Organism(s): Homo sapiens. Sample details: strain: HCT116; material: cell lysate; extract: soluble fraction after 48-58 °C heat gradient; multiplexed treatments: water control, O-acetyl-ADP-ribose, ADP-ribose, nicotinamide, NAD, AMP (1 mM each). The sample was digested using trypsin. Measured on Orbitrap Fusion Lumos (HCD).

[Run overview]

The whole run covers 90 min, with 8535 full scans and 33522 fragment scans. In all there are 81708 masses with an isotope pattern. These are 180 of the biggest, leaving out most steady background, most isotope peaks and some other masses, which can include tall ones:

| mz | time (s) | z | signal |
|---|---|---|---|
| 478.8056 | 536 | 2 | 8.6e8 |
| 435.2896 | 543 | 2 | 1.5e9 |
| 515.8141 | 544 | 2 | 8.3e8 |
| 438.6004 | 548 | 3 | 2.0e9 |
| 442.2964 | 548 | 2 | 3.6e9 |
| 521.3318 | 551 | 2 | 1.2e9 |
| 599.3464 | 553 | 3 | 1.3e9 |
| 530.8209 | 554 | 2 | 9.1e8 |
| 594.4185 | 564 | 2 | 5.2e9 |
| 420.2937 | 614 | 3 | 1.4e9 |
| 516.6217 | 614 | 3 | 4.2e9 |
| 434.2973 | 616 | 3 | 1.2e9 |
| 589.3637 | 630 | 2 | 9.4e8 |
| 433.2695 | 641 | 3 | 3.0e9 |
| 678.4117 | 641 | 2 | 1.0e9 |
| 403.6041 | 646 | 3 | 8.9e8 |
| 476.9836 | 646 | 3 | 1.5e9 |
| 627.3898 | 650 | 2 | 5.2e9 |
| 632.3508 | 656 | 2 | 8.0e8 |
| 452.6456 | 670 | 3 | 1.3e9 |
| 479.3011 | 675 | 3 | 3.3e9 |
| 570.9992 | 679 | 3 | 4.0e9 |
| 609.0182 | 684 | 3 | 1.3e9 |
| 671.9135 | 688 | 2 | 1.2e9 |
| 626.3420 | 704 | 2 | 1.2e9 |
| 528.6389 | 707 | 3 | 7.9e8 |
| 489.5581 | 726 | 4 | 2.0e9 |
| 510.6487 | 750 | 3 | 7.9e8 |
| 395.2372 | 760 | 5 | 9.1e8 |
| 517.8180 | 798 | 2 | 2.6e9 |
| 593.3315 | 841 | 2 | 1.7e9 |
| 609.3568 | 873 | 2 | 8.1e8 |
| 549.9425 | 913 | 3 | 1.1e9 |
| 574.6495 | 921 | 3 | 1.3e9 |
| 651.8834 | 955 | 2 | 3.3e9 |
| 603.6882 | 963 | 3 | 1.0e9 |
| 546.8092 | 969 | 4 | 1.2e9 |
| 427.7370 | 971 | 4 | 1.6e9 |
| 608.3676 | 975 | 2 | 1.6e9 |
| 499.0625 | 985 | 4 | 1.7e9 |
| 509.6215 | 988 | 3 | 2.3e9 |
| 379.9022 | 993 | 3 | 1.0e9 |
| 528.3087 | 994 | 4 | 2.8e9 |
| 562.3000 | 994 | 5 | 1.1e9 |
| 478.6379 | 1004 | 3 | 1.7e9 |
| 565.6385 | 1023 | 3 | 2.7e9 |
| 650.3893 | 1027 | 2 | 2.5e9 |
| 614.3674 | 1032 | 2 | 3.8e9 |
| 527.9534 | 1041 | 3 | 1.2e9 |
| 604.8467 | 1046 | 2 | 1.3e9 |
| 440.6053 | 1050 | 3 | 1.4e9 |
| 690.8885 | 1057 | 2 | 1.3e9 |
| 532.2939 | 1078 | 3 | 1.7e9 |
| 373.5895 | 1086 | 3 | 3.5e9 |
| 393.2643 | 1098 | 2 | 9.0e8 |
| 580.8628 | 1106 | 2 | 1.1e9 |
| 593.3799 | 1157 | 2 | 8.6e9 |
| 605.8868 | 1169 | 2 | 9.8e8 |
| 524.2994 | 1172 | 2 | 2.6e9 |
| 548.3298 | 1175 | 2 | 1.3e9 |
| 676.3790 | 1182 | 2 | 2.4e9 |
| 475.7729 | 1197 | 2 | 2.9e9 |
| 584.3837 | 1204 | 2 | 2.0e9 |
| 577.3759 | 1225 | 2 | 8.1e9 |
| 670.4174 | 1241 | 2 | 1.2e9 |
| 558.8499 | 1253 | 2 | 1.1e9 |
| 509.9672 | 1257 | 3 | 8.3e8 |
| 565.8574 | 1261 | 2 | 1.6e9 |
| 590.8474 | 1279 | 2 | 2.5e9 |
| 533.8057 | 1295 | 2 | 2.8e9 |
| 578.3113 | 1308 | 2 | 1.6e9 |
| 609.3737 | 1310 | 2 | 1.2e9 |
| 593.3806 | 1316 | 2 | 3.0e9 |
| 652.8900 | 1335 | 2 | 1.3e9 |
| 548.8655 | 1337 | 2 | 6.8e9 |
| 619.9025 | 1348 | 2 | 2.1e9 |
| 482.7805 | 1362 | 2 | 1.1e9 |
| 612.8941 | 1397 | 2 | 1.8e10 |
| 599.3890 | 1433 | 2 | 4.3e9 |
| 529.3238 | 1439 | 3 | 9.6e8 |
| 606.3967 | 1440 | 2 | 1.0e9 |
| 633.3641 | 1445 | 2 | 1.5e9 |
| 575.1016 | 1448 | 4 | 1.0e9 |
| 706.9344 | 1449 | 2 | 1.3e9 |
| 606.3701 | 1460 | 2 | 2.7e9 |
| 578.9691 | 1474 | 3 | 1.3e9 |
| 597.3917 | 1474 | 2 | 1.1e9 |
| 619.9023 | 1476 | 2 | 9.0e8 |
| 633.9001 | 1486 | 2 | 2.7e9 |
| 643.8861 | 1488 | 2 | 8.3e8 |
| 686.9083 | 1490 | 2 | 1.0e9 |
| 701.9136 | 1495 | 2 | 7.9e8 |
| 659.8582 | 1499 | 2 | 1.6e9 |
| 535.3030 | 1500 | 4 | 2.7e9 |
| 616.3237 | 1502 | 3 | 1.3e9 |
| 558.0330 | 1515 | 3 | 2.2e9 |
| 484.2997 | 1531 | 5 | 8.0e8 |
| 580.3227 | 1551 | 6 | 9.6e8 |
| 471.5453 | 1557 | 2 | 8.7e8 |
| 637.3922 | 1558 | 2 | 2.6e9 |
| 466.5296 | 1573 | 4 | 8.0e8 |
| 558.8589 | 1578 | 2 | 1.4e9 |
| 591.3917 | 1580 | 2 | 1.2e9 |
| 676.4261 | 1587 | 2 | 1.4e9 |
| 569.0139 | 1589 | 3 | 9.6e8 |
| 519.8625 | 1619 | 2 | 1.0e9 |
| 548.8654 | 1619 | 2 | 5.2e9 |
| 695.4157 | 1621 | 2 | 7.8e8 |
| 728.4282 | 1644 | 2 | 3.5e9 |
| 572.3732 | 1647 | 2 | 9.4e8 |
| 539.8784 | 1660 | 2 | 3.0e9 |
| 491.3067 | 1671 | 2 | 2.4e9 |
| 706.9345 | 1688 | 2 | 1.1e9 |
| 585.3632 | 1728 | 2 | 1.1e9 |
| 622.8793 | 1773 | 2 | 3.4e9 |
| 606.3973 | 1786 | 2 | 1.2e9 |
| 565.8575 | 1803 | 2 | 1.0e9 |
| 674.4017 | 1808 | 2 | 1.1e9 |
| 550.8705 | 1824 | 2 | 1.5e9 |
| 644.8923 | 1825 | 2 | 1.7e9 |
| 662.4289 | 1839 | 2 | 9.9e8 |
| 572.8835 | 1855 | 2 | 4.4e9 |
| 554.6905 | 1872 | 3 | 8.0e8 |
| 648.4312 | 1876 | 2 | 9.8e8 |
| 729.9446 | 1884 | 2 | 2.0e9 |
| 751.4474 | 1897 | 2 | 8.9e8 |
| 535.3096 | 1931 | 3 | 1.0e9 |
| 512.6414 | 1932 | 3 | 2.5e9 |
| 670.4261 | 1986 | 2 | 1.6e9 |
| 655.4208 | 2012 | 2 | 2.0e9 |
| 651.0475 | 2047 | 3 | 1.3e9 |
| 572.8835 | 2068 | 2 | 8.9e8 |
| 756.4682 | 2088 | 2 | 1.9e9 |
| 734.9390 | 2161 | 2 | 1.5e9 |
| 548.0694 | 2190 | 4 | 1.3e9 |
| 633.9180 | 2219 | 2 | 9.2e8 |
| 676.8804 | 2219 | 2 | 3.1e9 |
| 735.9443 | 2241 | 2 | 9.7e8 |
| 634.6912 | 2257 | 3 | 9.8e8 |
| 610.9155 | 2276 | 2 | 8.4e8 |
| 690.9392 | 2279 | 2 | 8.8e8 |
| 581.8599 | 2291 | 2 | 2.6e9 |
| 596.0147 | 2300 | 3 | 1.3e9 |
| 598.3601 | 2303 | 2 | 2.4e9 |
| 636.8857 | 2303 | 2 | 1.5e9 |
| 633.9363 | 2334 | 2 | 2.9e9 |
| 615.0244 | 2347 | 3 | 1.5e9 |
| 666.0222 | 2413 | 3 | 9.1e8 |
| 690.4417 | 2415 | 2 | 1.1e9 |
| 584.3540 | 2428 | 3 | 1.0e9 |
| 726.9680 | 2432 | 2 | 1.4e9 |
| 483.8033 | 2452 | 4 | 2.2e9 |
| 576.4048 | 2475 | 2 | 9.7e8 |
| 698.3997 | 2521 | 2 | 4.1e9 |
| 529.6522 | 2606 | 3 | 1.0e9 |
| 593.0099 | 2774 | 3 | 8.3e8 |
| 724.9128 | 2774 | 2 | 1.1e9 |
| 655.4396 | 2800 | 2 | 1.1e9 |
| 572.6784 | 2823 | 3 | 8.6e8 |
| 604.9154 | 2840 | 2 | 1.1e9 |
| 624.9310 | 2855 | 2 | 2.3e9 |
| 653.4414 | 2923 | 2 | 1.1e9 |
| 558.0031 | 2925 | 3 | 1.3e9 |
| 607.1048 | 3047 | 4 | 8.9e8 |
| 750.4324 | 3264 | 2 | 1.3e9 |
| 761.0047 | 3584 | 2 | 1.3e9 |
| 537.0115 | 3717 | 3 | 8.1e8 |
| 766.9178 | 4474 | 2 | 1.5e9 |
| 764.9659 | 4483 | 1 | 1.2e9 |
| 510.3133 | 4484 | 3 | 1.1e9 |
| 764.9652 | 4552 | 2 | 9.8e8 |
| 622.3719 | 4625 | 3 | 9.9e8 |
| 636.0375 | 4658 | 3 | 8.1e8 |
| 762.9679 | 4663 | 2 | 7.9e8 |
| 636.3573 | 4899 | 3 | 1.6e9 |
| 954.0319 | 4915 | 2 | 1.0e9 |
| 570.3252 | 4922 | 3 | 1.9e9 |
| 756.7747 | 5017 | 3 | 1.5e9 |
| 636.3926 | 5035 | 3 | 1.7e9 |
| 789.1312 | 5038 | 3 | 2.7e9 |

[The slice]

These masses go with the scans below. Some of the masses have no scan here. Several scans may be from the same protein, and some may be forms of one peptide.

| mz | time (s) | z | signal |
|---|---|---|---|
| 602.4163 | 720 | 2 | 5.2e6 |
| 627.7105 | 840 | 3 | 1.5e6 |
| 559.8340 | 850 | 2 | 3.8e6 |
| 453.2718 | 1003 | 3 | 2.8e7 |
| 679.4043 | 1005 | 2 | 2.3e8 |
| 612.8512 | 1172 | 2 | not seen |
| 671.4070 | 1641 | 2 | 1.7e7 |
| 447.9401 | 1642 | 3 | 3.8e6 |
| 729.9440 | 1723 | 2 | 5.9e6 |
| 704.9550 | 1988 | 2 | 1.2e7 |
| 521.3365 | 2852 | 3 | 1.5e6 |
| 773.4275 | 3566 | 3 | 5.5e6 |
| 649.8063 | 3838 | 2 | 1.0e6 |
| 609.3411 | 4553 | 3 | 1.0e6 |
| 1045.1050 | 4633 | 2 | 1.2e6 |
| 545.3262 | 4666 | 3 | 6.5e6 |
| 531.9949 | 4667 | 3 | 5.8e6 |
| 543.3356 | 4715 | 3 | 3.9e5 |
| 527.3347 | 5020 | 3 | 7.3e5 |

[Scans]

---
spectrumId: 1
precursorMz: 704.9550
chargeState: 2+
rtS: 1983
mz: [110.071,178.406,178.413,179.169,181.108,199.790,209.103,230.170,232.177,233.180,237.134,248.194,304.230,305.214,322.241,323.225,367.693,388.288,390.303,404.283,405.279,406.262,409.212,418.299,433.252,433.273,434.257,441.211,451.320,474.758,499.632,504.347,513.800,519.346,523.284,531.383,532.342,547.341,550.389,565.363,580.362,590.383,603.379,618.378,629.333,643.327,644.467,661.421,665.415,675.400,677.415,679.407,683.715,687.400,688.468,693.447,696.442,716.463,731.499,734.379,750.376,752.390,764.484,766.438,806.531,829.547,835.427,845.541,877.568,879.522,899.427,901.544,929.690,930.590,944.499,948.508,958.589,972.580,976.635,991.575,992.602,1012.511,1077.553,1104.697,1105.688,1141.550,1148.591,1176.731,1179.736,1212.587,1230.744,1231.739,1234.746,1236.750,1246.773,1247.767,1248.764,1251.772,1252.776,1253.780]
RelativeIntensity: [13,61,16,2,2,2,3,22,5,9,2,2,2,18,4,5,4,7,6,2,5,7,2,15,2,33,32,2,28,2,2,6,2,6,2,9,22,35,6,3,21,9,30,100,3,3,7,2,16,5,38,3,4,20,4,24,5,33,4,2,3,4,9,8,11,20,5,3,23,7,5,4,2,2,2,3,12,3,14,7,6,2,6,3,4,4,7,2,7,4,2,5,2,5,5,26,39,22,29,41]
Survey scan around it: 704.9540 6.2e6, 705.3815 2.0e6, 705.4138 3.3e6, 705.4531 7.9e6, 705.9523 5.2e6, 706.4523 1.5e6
Matched peaks: b4+ at 716.463, b1+ at 433.273, b3+ at 603.379, y1+ at 451.320, y3+ at 693.447, y5+ at 877.568, b2+ at 532.342, y2+ at 580.362, b5+ at 829.547, tag ion at 305.214, y6+ at 976.635, b6+ at 958.589, y4+ at 806.531, a2+ at 504.347, a1+ at 405.279, precursor-NH3++ at 696.442, a4+ at 688.468, a6+ at 930.590
ID: [TMTpro]-QVAIIEK[TMTpro], near certain
Protein: Serine/threonine-protein kinase TAO3 (TAOK3, Q9H2K8)

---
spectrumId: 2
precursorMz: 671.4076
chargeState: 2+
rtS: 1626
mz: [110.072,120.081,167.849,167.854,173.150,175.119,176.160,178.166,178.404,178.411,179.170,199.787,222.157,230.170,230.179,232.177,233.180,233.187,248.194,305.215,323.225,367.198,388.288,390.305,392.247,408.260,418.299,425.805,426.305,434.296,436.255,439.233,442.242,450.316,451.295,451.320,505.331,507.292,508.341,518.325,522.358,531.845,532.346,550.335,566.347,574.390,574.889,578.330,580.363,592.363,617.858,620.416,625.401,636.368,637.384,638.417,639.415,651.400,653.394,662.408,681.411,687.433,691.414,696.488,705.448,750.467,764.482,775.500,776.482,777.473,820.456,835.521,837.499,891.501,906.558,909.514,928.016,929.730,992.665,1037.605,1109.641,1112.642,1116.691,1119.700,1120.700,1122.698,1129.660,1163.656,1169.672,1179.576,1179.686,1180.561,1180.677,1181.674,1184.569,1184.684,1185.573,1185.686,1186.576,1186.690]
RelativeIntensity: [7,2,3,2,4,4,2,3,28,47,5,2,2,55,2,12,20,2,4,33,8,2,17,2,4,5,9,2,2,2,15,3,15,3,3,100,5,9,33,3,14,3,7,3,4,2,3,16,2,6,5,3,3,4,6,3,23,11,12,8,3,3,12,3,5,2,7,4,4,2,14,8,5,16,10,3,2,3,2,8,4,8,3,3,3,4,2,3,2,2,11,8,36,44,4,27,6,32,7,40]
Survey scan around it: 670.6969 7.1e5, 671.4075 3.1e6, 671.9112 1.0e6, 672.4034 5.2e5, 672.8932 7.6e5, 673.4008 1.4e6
Matched peaks: y1+ at 451.320, tag ion at 305.215, b3+ at 578.330, b6+ at 891.501, b1+ at 436.255, y2+ at 522.358, b5+ at 820.456, b4+ at 691.414, y3+ at 651.400, y6+ at 906.558, b2+ at 507.292, y5+ at 835.521, y4+ at 764.482, y2-NH3+ at 505.331, a1+ at 408.260, a3+ at 550.335, y1-NH3+ at 434.296
ID: [TMTpro]-MAALEAK[TMTpro], near certain
Protein: Lupus La protein (SSB, P05455)

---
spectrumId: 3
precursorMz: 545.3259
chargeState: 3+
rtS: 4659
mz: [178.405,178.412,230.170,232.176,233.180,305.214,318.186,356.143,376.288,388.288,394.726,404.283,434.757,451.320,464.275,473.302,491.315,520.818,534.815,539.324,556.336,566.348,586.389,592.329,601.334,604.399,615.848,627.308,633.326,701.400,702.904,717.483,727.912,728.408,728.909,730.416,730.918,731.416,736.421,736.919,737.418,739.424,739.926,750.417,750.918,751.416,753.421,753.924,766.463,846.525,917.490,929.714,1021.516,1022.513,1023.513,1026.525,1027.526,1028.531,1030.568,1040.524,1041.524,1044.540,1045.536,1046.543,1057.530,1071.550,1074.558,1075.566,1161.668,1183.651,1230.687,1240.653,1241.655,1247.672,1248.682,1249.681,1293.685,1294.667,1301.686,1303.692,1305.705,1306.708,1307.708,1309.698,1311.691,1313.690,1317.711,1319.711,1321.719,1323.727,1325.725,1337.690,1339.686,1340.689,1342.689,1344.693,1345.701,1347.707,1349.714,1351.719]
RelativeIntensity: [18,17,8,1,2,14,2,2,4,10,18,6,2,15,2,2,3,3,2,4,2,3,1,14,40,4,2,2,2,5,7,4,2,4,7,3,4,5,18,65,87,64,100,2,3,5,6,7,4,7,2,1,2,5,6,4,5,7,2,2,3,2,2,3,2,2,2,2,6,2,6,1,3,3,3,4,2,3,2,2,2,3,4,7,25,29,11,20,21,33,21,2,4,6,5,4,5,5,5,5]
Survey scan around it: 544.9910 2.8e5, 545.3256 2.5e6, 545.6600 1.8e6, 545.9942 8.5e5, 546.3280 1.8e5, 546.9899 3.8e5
Matched peaks: none
ID: none found

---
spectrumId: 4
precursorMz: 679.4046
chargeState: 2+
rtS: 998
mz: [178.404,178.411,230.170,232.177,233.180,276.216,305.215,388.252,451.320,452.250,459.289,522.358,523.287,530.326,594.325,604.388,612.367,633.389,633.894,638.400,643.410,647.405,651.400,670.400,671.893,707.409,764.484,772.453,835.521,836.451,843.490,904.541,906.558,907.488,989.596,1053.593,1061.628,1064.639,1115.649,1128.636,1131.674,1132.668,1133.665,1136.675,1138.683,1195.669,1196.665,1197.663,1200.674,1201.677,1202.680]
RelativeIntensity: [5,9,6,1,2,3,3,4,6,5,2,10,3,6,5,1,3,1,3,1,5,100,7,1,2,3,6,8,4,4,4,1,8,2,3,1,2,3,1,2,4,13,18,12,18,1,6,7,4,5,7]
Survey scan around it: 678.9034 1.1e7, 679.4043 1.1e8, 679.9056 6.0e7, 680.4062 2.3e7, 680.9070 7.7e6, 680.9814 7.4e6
Compared with scan 2, the neutral mass is about 15.99 Da heavier. Recurring here: scan 2's y1+, y2+, y3+, y4+, y5+ and y6+. Shifted by that mass: that scan's b1+ to 452.250, b2+ to 523.287, b3+ to 594.325, b4+ to 707.409, b5+ to 836.451.
Matched peaks: precursor-CH4SO++ at 647.405, y2+ at 522.358, b5-CH4SO+ at 772.453, y6+ at 906.558, y3+ at 651.400, y1+ at 451.320, y4+ at 764.484, b3-CH4SO+ at 530.326, b4-CH4SO+ at 643.410, b1+ at 452.250, b3+ at 594.325, y5+ at 835.521, b6-CH4SO+ at 843.490, b5+ at 836.451, tag ion at 305.215, b4+ at 707.409, b2+ at 523.287, b2-CH4SO+ at 459.289, b6+ at 907.488, precursor-H2O++ at 670.400, y3-H2O+ at 633.389
ID: [TMTpro]-M[Oxidation]AALEAK[TMTpro], near certain
Protein: Lupus La protein (SSB, P05455)

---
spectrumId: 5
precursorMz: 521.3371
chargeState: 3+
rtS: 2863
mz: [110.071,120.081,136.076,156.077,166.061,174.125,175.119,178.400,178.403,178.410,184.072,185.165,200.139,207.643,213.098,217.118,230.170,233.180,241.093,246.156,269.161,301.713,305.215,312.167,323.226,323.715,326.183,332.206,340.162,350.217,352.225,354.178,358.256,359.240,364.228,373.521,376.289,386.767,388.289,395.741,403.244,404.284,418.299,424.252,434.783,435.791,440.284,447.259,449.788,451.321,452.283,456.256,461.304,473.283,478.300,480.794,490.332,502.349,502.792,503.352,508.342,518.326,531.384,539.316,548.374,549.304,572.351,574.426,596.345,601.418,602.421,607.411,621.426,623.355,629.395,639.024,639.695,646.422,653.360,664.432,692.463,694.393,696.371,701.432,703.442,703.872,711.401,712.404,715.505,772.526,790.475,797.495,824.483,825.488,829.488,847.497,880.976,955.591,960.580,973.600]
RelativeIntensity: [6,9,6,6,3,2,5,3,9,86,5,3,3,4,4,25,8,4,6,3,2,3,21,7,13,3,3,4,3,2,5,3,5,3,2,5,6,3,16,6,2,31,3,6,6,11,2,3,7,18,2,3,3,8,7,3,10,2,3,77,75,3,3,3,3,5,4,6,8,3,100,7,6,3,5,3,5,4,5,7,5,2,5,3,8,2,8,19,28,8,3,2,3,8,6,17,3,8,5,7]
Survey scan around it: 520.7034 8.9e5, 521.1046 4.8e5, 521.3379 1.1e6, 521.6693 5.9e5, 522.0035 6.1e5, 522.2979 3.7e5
Matched peaks: none
ID: none found

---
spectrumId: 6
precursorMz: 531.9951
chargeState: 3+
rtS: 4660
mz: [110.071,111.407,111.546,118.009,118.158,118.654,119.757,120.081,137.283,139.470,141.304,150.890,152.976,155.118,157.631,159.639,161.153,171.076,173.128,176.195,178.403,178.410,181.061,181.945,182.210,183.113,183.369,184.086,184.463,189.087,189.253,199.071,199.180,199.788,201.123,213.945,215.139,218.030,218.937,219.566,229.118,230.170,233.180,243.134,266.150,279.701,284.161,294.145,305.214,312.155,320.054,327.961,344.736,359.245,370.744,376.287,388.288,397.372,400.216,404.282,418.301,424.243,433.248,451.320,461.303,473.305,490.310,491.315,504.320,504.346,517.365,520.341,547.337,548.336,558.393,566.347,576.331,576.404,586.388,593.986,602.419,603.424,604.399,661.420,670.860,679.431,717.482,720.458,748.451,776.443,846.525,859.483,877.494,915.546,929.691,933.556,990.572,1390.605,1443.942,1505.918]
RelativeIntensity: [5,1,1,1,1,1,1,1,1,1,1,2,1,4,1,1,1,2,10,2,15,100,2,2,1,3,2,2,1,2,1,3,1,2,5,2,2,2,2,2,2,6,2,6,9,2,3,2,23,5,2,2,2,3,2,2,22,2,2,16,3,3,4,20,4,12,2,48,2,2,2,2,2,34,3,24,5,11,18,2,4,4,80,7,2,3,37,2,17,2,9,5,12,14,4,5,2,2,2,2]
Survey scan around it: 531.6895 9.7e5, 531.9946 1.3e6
Matched peaks: b3+ at 604.399, b2+ at 491.315, b4+ at 717.482, y2+ at 548.336, tag ion at 305.214, y1+ at 451.320, b3-H2O+ at 586.388, y4+ at 748.451, b1+ at 404.282, b6-H2O+ at 915.546, b2-H2O+ at 473.305, y5+ at 877.494, a3+ at 576.404, SI-CO internal at 173.128, b5+ at 846.525, y3+ at 661.420, LE internal at 243.134, y5-H2O+ at 859.483, b6+ at 933.556, SI internal at 201.123, SI-H2O internal at 183.113, a1+ at 376.287, y6+ at 990.572, LE-CO internal at 215.139
ID: [TMTpro]-VSILESLD[Dehydrated]K[TMTpro], toss-up; else [TMTpro]-VSILES[Dehydrated]LDK[TMTpro], long shot
These differ only in where the modification sits.
Protein: cAMP-dependent protein kinase type I-alpha regulatory subunit (PRKAR1A, P10644), if the peptide is right

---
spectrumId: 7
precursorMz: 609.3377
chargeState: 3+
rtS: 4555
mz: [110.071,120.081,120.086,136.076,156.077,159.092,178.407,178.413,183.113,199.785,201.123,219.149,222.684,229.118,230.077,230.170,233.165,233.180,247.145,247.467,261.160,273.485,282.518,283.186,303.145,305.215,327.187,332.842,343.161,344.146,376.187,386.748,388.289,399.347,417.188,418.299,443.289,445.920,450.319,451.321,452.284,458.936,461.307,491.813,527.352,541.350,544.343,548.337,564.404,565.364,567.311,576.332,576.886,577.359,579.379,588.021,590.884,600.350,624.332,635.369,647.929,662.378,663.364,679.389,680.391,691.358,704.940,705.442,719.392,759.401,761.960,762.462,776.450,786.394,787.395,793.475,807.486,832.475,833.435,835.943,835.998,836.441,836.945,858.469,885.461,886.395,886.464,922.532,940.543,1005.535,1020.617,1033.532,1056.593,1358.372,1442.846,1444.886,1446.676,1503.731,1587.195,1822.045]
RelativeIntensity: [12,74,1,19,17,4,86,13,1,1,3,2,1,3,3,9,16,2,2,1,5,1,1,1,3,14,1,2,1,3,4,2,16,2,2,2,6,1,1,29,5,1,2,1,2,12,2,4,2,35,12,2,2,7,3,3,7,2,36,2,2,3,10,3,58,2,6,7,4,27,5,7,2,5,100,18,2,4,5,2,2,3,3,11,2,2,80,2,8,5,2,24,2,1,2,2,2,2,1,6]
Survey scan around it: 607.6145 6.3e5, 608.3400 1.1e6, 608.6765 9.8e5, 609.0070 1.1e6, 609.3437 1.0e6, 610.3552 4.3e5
Matched peaks: b4+ at 787.395, b5+ at 886.464, F immonium at 120.081, y3+ at 680.391, b3+ at 624.332, y2+ at 565.364, y1+ at 451.321, a4+ at 759.401, b6+ at 1033.532, Y immonium at 136.076, y4+ at 793.475, FL-CO internal at 233.165, tag ion at 305.215, b2+ at 567.311, a5+ at 858.469, y3-NH3+ at 663.364, y5+ at 940.543, a6+ at 1005.535, b1+ at 452.284, FL internal at 261.160, FLD internal at 376.187, y2-NH3+ at 548.337, DN internal at 230.077, LD-CO internal at 201.123, LD internal at 229.118, y3-H2O+ at 662.378, VF internal at 247.145, VF-CO internal at 219.149, y4-NH3+ at 776.450, y5-H2O+ at 922.532, y2++ at 283.186, LDN internal at 343.161
ID: [TMTpro]-FDGYVFLDNK[TMTpro], near certain
Protein: Regulator of nonsense transcripts 3B (UPF3B, Q9BZI7)

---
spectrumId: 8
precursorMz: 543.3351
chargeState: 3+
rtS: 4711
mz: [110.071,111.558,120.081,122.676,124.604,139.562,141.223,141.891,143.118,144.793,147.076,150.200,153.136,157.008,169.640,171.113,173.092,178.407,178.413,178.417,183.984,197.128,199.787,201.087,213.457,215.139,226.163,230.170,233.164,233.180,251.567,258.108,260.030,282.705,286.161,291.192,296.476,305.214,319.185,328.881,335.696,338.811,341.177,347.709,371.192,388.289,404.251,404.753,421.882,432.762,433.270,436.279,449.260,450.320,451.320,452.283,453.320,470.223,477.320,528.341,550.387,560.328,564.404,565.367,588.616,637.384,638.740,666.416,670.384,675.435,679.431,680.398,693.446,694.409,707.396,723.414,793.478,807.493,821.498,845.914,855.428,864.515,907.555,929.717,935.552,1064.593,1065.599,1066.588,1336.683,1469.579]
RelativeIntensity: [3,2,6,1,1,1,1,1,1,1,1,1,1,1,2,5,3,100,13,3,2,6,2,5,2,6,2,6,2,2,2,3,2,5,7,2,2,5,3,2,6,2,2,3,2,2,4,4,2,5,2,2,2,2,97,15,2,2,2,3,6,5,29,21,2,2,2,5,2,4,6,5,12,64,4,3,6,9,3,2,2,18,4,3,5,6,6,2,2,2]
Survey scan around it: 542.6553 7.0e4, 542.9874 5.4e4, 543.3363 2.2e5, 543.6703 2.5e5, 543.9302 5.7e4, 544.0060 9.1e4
Matched peaks: y1+ at 451.320, b3+ at 694.409, y2+ at 564.404, b2+ at 565.367, b5+ at 864.515, b1+ at 452.283, y3+ at 693.446, b4+ at 807.493, b7+ isotope at 1065.599, F immonium at 120.081, b7+ at 1064.593, b6+ at 935.552, a3+ at 666.416, LG internal at 171.113, y2++ at 282.705, tag ion at 305.214, AE internal at 201.087, y3-H2O+ at 675.435, a6+ at 907.555, GAE internal at 258.108, AE-CO internal at 173.092, y5+ at 821.498, ELGA internal at 371.192, y1++ at 226.163, LG-CO internal at 143.118
ID: [TMTpro]-FIELGAEIK[TMTpro], near certain
Protein: RNA polymerase II elongation factor ELL3 (ELL3, Q9HB65)

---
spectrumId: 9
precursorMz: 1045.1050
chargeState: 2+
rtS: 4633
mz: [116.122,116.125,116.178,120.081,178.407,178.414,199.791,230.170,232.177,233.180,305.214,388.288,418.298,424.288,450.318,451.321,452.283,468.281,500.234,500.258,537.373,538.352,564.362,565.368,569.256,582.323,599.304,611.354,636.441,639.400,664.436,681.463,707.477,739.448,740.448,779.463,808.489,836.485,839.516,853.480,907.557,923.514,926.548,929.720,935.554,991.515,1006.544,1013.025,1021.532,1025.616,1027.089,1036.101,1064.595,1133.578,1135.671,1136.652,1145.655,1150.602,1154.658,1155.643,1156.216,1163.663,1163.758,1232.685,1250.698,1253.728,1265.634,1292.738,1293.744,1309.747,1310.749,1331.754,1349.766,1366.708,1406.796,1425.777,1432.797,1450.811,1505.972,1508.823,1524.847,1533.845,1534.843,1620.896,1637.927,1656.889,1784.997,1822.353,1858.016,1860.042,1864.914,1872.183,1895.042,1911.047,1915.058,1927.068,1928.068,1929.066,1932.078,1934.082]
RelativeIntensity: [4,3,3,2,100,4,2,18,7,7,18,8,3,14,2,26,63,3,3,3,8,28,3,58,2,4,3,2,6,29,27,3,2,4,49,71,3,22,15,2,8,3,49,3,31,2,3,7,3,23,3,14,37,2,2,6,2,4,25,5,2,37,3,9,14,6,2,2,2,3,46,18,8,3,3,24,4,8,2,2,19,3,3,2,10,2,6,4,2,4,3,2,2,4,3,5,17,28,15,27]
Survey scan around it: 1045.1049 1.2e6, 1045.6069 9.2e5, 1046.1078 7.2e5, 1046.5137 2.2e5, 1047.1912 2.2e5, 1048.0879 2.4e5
Matched peaks: b4+ at 779.463, b1+ at 452.283, b2+ at 565.368, y4+ at 740.448, y6+ at 926.548, y10+ at 1310.749, b8+ at 1163.663, b7+ at 1064.595, b6+ at 935.554, y3+ at 639.400, y2+ at 538.352, b3+ at 664.436, y1+ at 451.321, y8+ at 1154.658, y11+ at 1425.777, y7+ at 1025.616, b5+ at 836.485, y12+ at 1524.847, tag ion at 305.214, b10-H2O+ at 1331.754, y5+ at 839.516, a1+ at 424.288, b9+ at 1250.698, precursor-H2O++ at 1036.101, y13+ at 1637.927, b9-H2O+ at 1232.685, a2+ at 537.373, b10+ at 1349.766, a6+ at 907.557, b11+ at 1450.811, y9+ at 1253.728, a3+ at 636.441, y8-H2O+ at 1136.652, b11-H2O+ at 1432.797, a5+ at 808.489, b12-H2O+ isotope at 1534.843, b12-H2O+ at 1533.845, y10-H2O+ isotope at 1293.744, y10-H2O+ at 1292.738, F immonium at 120.081, b8-H2O+ at 1145.655, b13-H2O+ at 1620.896, a8+ at 1135.671
ID: [TMTpro]-FIVDGVEVSVTTSK[TMTpro], near certain
Protein: STE20-like serine/threonine-protein kinase (SLK, Q9H2G2)

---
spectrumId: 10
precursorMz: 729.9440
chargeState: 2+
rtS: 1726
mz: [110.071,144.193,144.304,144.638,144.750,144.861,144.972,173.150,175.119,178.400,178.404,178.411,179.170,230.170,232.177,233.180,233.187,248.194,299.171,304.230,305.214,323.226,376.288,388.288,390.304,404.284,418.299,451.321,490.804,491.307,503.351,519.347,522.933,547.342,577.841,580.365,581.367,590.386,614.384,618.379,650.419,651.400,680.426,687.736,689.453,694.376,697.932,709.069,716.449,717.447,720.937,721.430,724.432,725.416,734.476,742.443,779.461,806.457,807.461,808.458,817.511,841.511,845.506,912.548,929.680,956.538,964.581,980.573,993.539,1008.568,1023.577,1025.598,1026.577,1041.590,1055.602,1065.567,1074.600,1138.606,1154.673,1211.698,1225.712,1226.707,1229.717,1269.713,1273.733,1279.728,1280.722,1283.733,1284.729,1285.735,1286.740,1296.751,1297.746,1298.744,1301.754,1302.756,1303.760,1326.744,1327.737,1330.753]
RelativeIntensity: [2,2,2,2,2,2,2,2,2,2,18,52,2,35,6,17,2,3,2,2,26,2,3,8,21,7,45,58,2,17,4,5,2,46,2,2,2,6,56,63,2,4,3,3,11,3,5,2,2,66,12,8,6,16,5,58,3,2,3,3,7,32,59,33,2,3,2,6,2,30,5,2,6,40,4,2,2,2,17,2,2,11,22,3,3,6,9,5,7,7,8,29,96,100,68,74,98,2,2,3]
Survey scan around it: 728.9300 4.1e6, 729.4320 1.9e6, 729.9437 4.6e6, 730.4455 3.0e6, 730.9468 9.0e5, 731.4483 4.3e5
Matched peaks: b4+ at 717.447, b3+ at 618.379, b5+ at 845.506, y3+ at 742.443, y1+ at 451.321, y2+ at 614.384, b2+ at 547.342, b1+ at 418.299, y6+ at 1041.590, y5+ at 912.548, y4+ at 841.511, b6+ at 1008.568, tag ion at 305.214, a1+ at 390.304, y3-NH3+ at 725.416, precursor-H2O++ at 720.937, a4+ at 689.453, precursor-NH3++ at 721.430, a5+ at 817.511, a6+ at 980.573, a3+ at 590.386, y3-H2O+ at 724.432, a2+ at 519.347, y6-H2O+ at 1023.577, AVQ internal at 299.171
ID: [TMTpro]-LEAVQYK[TMTpro], near certain
Protein: Cystatin-A (CSTA, P01040)

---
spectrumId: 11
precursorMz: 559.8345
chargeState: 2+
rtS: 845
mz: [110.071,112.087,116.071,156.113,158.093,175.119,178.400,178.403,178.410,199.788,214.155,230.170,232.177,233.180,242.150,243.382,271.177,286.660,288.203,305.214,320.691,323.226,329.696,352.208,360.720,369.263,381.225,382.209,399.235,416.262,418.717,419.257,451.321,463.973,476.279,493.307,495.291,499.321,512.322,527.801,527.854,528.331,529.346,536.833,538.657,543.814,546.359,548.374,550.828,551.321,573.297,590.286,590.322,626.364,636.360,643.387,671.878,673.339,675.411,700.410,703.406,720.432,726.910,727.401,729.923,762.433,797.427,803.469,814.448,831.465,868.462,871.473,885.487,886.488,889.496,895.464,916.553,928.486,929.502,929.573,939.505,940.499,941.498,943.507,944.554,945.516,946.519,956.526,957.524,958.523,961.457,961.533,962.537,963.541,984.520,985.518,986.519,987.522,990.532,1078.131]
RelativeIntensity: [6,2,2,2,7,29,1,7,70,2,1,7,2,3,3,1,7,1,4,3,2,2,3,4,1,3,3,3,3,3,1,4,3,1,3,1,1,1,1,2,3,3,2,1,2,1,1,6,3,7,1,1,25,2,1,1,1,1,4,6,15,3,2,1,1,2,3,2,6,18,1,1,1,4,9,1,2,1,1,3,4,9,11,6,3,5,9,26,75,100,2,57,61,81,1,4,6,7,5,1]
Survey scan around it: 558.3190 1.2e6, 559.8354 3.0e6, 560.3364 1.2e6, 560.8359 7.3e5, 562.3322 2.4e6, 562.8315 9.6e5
Matched peaks: y1+ at 175.119, b3+ at 590.322, b5+ at 831.465, b4+ at 703.406, y2-NH3+ at 271.177, precursor-NH3++ at 551.321, y1-NH3+ at 158.093, y6+ at 700.410, a4+ at 675.411, b1+ at 419.257, y2+ at 288.203, b2+ at 476.279, tag ion at 305.214, precursor-H2O++ at 550.828, y3-NH3+ at 399.235, b6+ at 944.554, y3+ at 416.262, y5-NH3+ at 626.364, y4+ at 529.346, a5+ at 803.469, a6+ at 916.553, R-NH3 immonium at 112.087, b3-NH3+ at 573.297, y4-NH3+ at 512.322, y5+ at 643.387
ID: [TMTpro]-NGNLQLR, near certain
Protein: Lupus La protein (SSB, P05455)

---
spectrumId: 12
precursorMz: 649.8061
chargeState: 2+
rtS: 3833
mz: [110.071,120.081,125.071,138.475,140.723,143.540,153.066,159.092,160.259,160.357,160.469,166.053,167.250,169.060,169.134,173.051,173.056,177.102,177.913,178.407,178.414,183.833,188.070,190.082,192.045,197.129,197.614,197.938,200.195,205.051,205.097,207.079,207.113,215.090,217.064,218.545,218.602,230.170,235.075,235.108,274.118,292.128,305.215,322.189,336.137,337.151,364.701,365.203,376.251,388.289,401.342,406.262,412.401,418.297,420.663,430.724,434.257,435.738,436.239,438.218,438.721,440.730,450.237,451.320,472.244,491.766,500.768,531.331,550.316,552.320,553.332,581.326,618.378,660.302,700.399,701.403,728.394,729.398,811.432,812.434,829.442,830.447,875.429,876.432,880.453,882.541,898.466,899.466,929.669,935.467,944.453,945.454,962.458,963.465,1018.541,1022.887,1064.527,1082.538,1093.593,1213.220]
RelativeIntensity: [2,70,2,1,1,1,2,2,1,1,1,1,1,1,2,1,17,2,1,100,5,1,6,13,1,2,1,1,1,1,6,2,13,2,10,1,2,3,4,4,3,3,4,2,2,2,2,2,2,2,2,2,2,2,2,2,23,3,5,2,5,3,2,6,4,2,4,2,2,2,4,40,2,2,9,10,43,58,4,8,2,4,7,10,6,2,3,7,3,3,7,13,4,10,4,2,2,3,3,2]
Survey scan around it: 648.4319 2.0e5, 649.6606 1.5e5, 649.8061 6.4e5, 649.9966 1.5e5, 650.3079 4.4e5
Matched peaks: F immonium at 120.081, b3+ at 728.394, b2+ at 581.326, b1+ at 434.257, y2-NH3+ at 173.056, y2+ at 190.082, a3+ at 700.399, b5-H2O+ at 944.453, b4+ at 875.429, tag ion at 305.215, b5+ at 962.458, a2+ at 553.332, b4-CH4SO+ at 811.432, b5-CH4SO+ at 898.466, SFG internal at 292.128, SFG-H2O internal at 274.118, a1+ at 406.262, y3+ at 337.151
ID: [TMTpro]-EFFM[Oxidation]SFGN, near certain
Protein: Ras GTPase-activating protein-binding protein 2 (G3BP2, Q9UN86)

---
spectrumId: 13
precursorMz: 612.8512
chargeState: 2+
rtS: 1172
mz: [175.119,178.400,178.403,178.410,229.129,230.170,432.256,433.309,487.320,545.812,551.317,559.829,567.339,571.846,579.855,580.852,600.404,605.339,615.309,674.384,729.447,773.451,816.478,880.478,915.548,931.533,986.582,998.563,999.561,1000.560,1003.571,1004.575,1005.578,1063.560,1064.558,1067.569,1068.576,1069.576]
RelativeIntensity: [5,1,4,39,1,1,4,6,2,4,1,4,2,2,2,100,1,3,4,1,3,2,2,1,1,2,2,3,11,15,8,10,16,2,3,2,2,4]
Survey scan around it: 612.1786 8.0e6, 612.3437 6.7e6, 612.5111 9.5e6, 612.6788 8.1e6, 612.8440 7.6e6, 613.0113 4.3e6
Matched peaks: precursor-CH4SO++ at 580.852, y1+ at 175.119, y4+ at 432.256, b4-CH4SO+ at 729.447, b5-CH4SO+ at 816.478, y7+ at 773.451, b7-CH4SO+ at 986.582, b2-CH4SO+ at 487.320, b2+ at 551.317, y2-NH3+ at 229.129, b3-CH4SO+ at 600.404, y6+ at 674.384, b5+ at 880.478, b6-CH4SO+ at 915.548
ID: [TMTpro]-M[Oxidation]VLESVAR, very likely
Protein: CDGSH iron-sulfur domain-containing protein 2 (CISD2, Q8N5K1)

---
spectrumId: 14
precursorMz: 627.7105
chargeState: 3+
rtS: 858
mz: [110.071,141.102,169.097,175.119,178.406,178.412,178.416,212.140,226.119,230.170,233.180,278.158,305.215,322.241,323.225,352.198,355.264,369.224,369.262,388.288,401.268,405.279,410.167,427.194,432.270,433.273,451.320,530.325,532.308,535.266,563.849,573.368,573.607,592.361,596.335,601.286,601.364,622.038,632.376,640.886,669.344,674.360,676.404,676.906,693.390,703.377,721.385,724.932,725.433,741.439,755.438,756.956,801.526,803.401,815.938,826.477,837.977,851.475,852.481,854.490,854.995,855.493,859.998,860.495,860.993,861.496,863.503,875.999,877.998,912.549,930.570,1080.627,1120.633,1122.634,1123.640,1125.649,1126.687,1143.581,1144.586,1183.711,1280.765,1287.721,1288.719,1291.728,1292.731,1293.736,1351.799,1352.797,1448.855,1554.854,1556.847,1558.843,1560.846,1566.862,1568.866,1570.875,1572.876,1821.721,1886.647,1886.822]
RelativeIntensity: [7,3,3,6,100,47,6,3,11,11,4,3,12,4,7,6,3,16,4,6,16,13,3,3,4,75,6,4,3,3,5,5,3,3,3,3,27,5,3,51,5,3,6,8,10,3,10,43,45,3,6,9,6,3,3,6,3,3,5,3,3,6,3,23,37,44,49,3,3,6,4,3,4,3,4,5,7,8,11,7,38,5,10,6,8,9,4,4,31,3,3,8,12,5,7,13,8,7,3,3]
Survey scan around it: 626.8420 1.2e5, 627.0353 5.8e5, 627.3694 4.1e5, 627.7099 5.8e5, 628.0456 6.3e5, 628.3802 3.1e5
Matched peaks: b1+ at 433.273, y9++ at 640.886, y11++ isotope at 725.433, y11++ at 724.932, y9+ at 1280.765, y11+ at 1448.855, b3+ at 601.364, y3+ at 369.224, y4++ at 401.268, a1+ at 405.279, tag ion at 305.215, APG internal at 226.119, b9++ at 756.956, y10++ isotope at 676.906, y8+ at 1183.711, y7+ at 1126.687, y4+ at 801.526, b5+ at 755.438, y1+ at 175.119, y3-NH3+ at 352.198, y10++ at 676.404, PGPVEK[TMTpro] internal at 912.549, precursor-NH3+++ at 622.038, a3+ at 573.368, y7++ at 563.849, y10+ isotope at 1352.797, y10+ at 1351.799, b2+ at 530.325, y5+ at 930.570, y9-NH3++ at 632.376, y8++ at 592.361
ID: [TMTpro]-QPAPGPVEK[TMTpro]PPR, near certain
Protein: Telomeric repeat-binding factor 2 (TERF2, Q15554)

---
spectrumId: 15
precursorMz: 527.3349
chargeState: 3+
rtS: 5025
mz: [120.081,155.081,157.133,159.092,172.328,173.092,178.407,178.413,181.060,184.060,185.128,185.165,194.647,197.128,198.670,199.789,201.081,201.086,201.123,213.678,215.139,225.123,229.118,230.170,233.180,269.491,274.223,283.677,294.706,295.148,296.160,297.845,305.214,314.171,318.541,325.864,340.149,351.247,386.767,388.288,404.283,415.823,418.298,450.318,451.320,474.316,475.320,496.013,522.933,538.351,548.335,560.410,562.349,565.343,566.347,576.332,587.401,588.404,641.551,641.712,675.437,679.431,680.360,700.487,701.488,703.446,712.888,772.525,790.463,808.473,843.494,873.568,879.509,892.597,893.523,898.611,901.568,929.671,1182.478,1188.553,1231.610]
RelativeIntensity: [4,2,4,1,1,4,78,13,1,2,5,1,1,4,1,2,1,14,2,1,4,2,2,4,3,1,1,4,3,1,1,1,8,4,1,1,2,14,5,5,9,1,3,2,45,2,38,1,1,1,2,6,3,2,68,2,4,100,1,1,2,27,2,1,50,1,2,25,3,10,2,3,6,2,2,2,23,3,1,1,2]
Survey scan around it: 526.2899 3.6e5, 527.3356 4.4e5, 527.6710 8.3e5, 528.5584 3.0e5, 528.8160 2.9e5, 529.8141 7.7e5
Matched peaks: b3+ at 588.404, y2+ at 566.347, b4+ at 701.488, y1+ at 451.320, b2+ at 475.320, y3+ at 679.431, b5+ at 772.525, b6+ at 901.568, AE internal at 201.086, y4+ at 808.473, b1+ at 404.283, tag ion at 305.214, y5+ at 879.509, a3+ at 560.410, AI internal at 185.128, y2++ at 283.677, AE-CO internal at 173.092, AI-CO internal at 157.133, LAE internal at 314.171, y4-H2O+ at 790.463, a6+ at 873.568, LD internal at 229.118, y2-H2O+ at 548.335, LD-CO internal at 201.123, LAE-H2O internal at 296.160
ID: [TMTpro]-VAILAELDK[TMTpro], near certain
Protein: SOSS complex subunit C (INIP, Q9NRY2)

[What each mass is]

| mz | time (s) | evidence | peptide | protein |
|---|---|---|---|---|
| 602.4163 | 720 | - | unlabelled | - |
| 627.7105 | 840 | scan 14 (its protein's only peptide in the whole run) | [TMTpro]-QPAPGPVEK[TMTpro]PPR | TERF2 (rests on one peptide) |
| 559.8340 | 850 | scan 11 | [TMTpro]-NGNLQLR | SSB |
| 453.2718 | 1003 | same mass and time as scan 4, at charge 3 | [TMTpro]-M[Oxidation]AALEAK[TMTpro] | SSB |
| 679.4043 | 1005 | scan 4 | [TMTpro]-M[Oxidation]AALEAK[TMTpro] | SSB |
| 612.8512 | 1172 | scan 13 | [TMTpro]-M[Oxidation]VLESVAR | CISD2 |
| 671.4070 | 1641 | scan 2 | [TMTpro]-MAALEAK[TMTpro] | SSB |
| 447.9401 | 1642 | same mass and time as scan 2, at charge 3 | [TMTpro]-MAALEAK[TMTpro] | SSB |
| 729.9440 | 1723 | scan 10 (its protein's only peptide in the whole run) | [TMTpro]-LEAVQYK[TMTpro] | CSTA (rests on one peptide) |
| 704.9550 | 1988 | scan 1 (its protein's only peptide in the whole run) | [TMTpro]-QVAIIEK[TMTpro] | TAOK3 (rests on one peptide) |
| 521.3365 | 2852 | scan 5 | unlabelled | - |
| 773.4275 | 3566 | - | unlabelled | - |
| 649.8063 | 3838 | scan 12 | [TMTpro]-EFFM[Oxidation]SFGN | G3BP2 |
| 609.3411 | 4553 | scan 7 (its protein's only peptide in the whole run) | [TMTpro]-FDGYVFLDNK[TMTpro] | UPF3B (rests on one peptide) |
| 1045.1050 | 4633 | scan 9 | [TMTpro]-FIVDGVEVSVTTSK[TMTpro] | SLK |
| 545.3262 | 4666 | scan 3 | unlabelled | - |
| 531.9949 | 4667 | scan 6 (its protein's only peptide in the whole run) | [TMTpro]-VSILESLD[Dehydrated]K[TMTpro] (uncertain) | PRKAR1A, if the peptide is right (rests on one peptide) |
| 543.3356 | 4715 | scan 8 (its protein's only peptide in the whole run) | [TMTpro]-FIELGAEIK[TMTpro] | ELL3 (rests on one peptide) |
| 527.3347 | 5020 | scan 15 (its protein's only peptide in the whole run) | [TMTpro]-VAILAELDK[TMTpro] | INIP (rests on one peptide) |

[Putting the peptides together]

- Scans 2, 4 and 11: 2 peptides of Lupus La protein (SSB, P05455). These scans cover residues 10-16 and 291-297 of its 408 residues.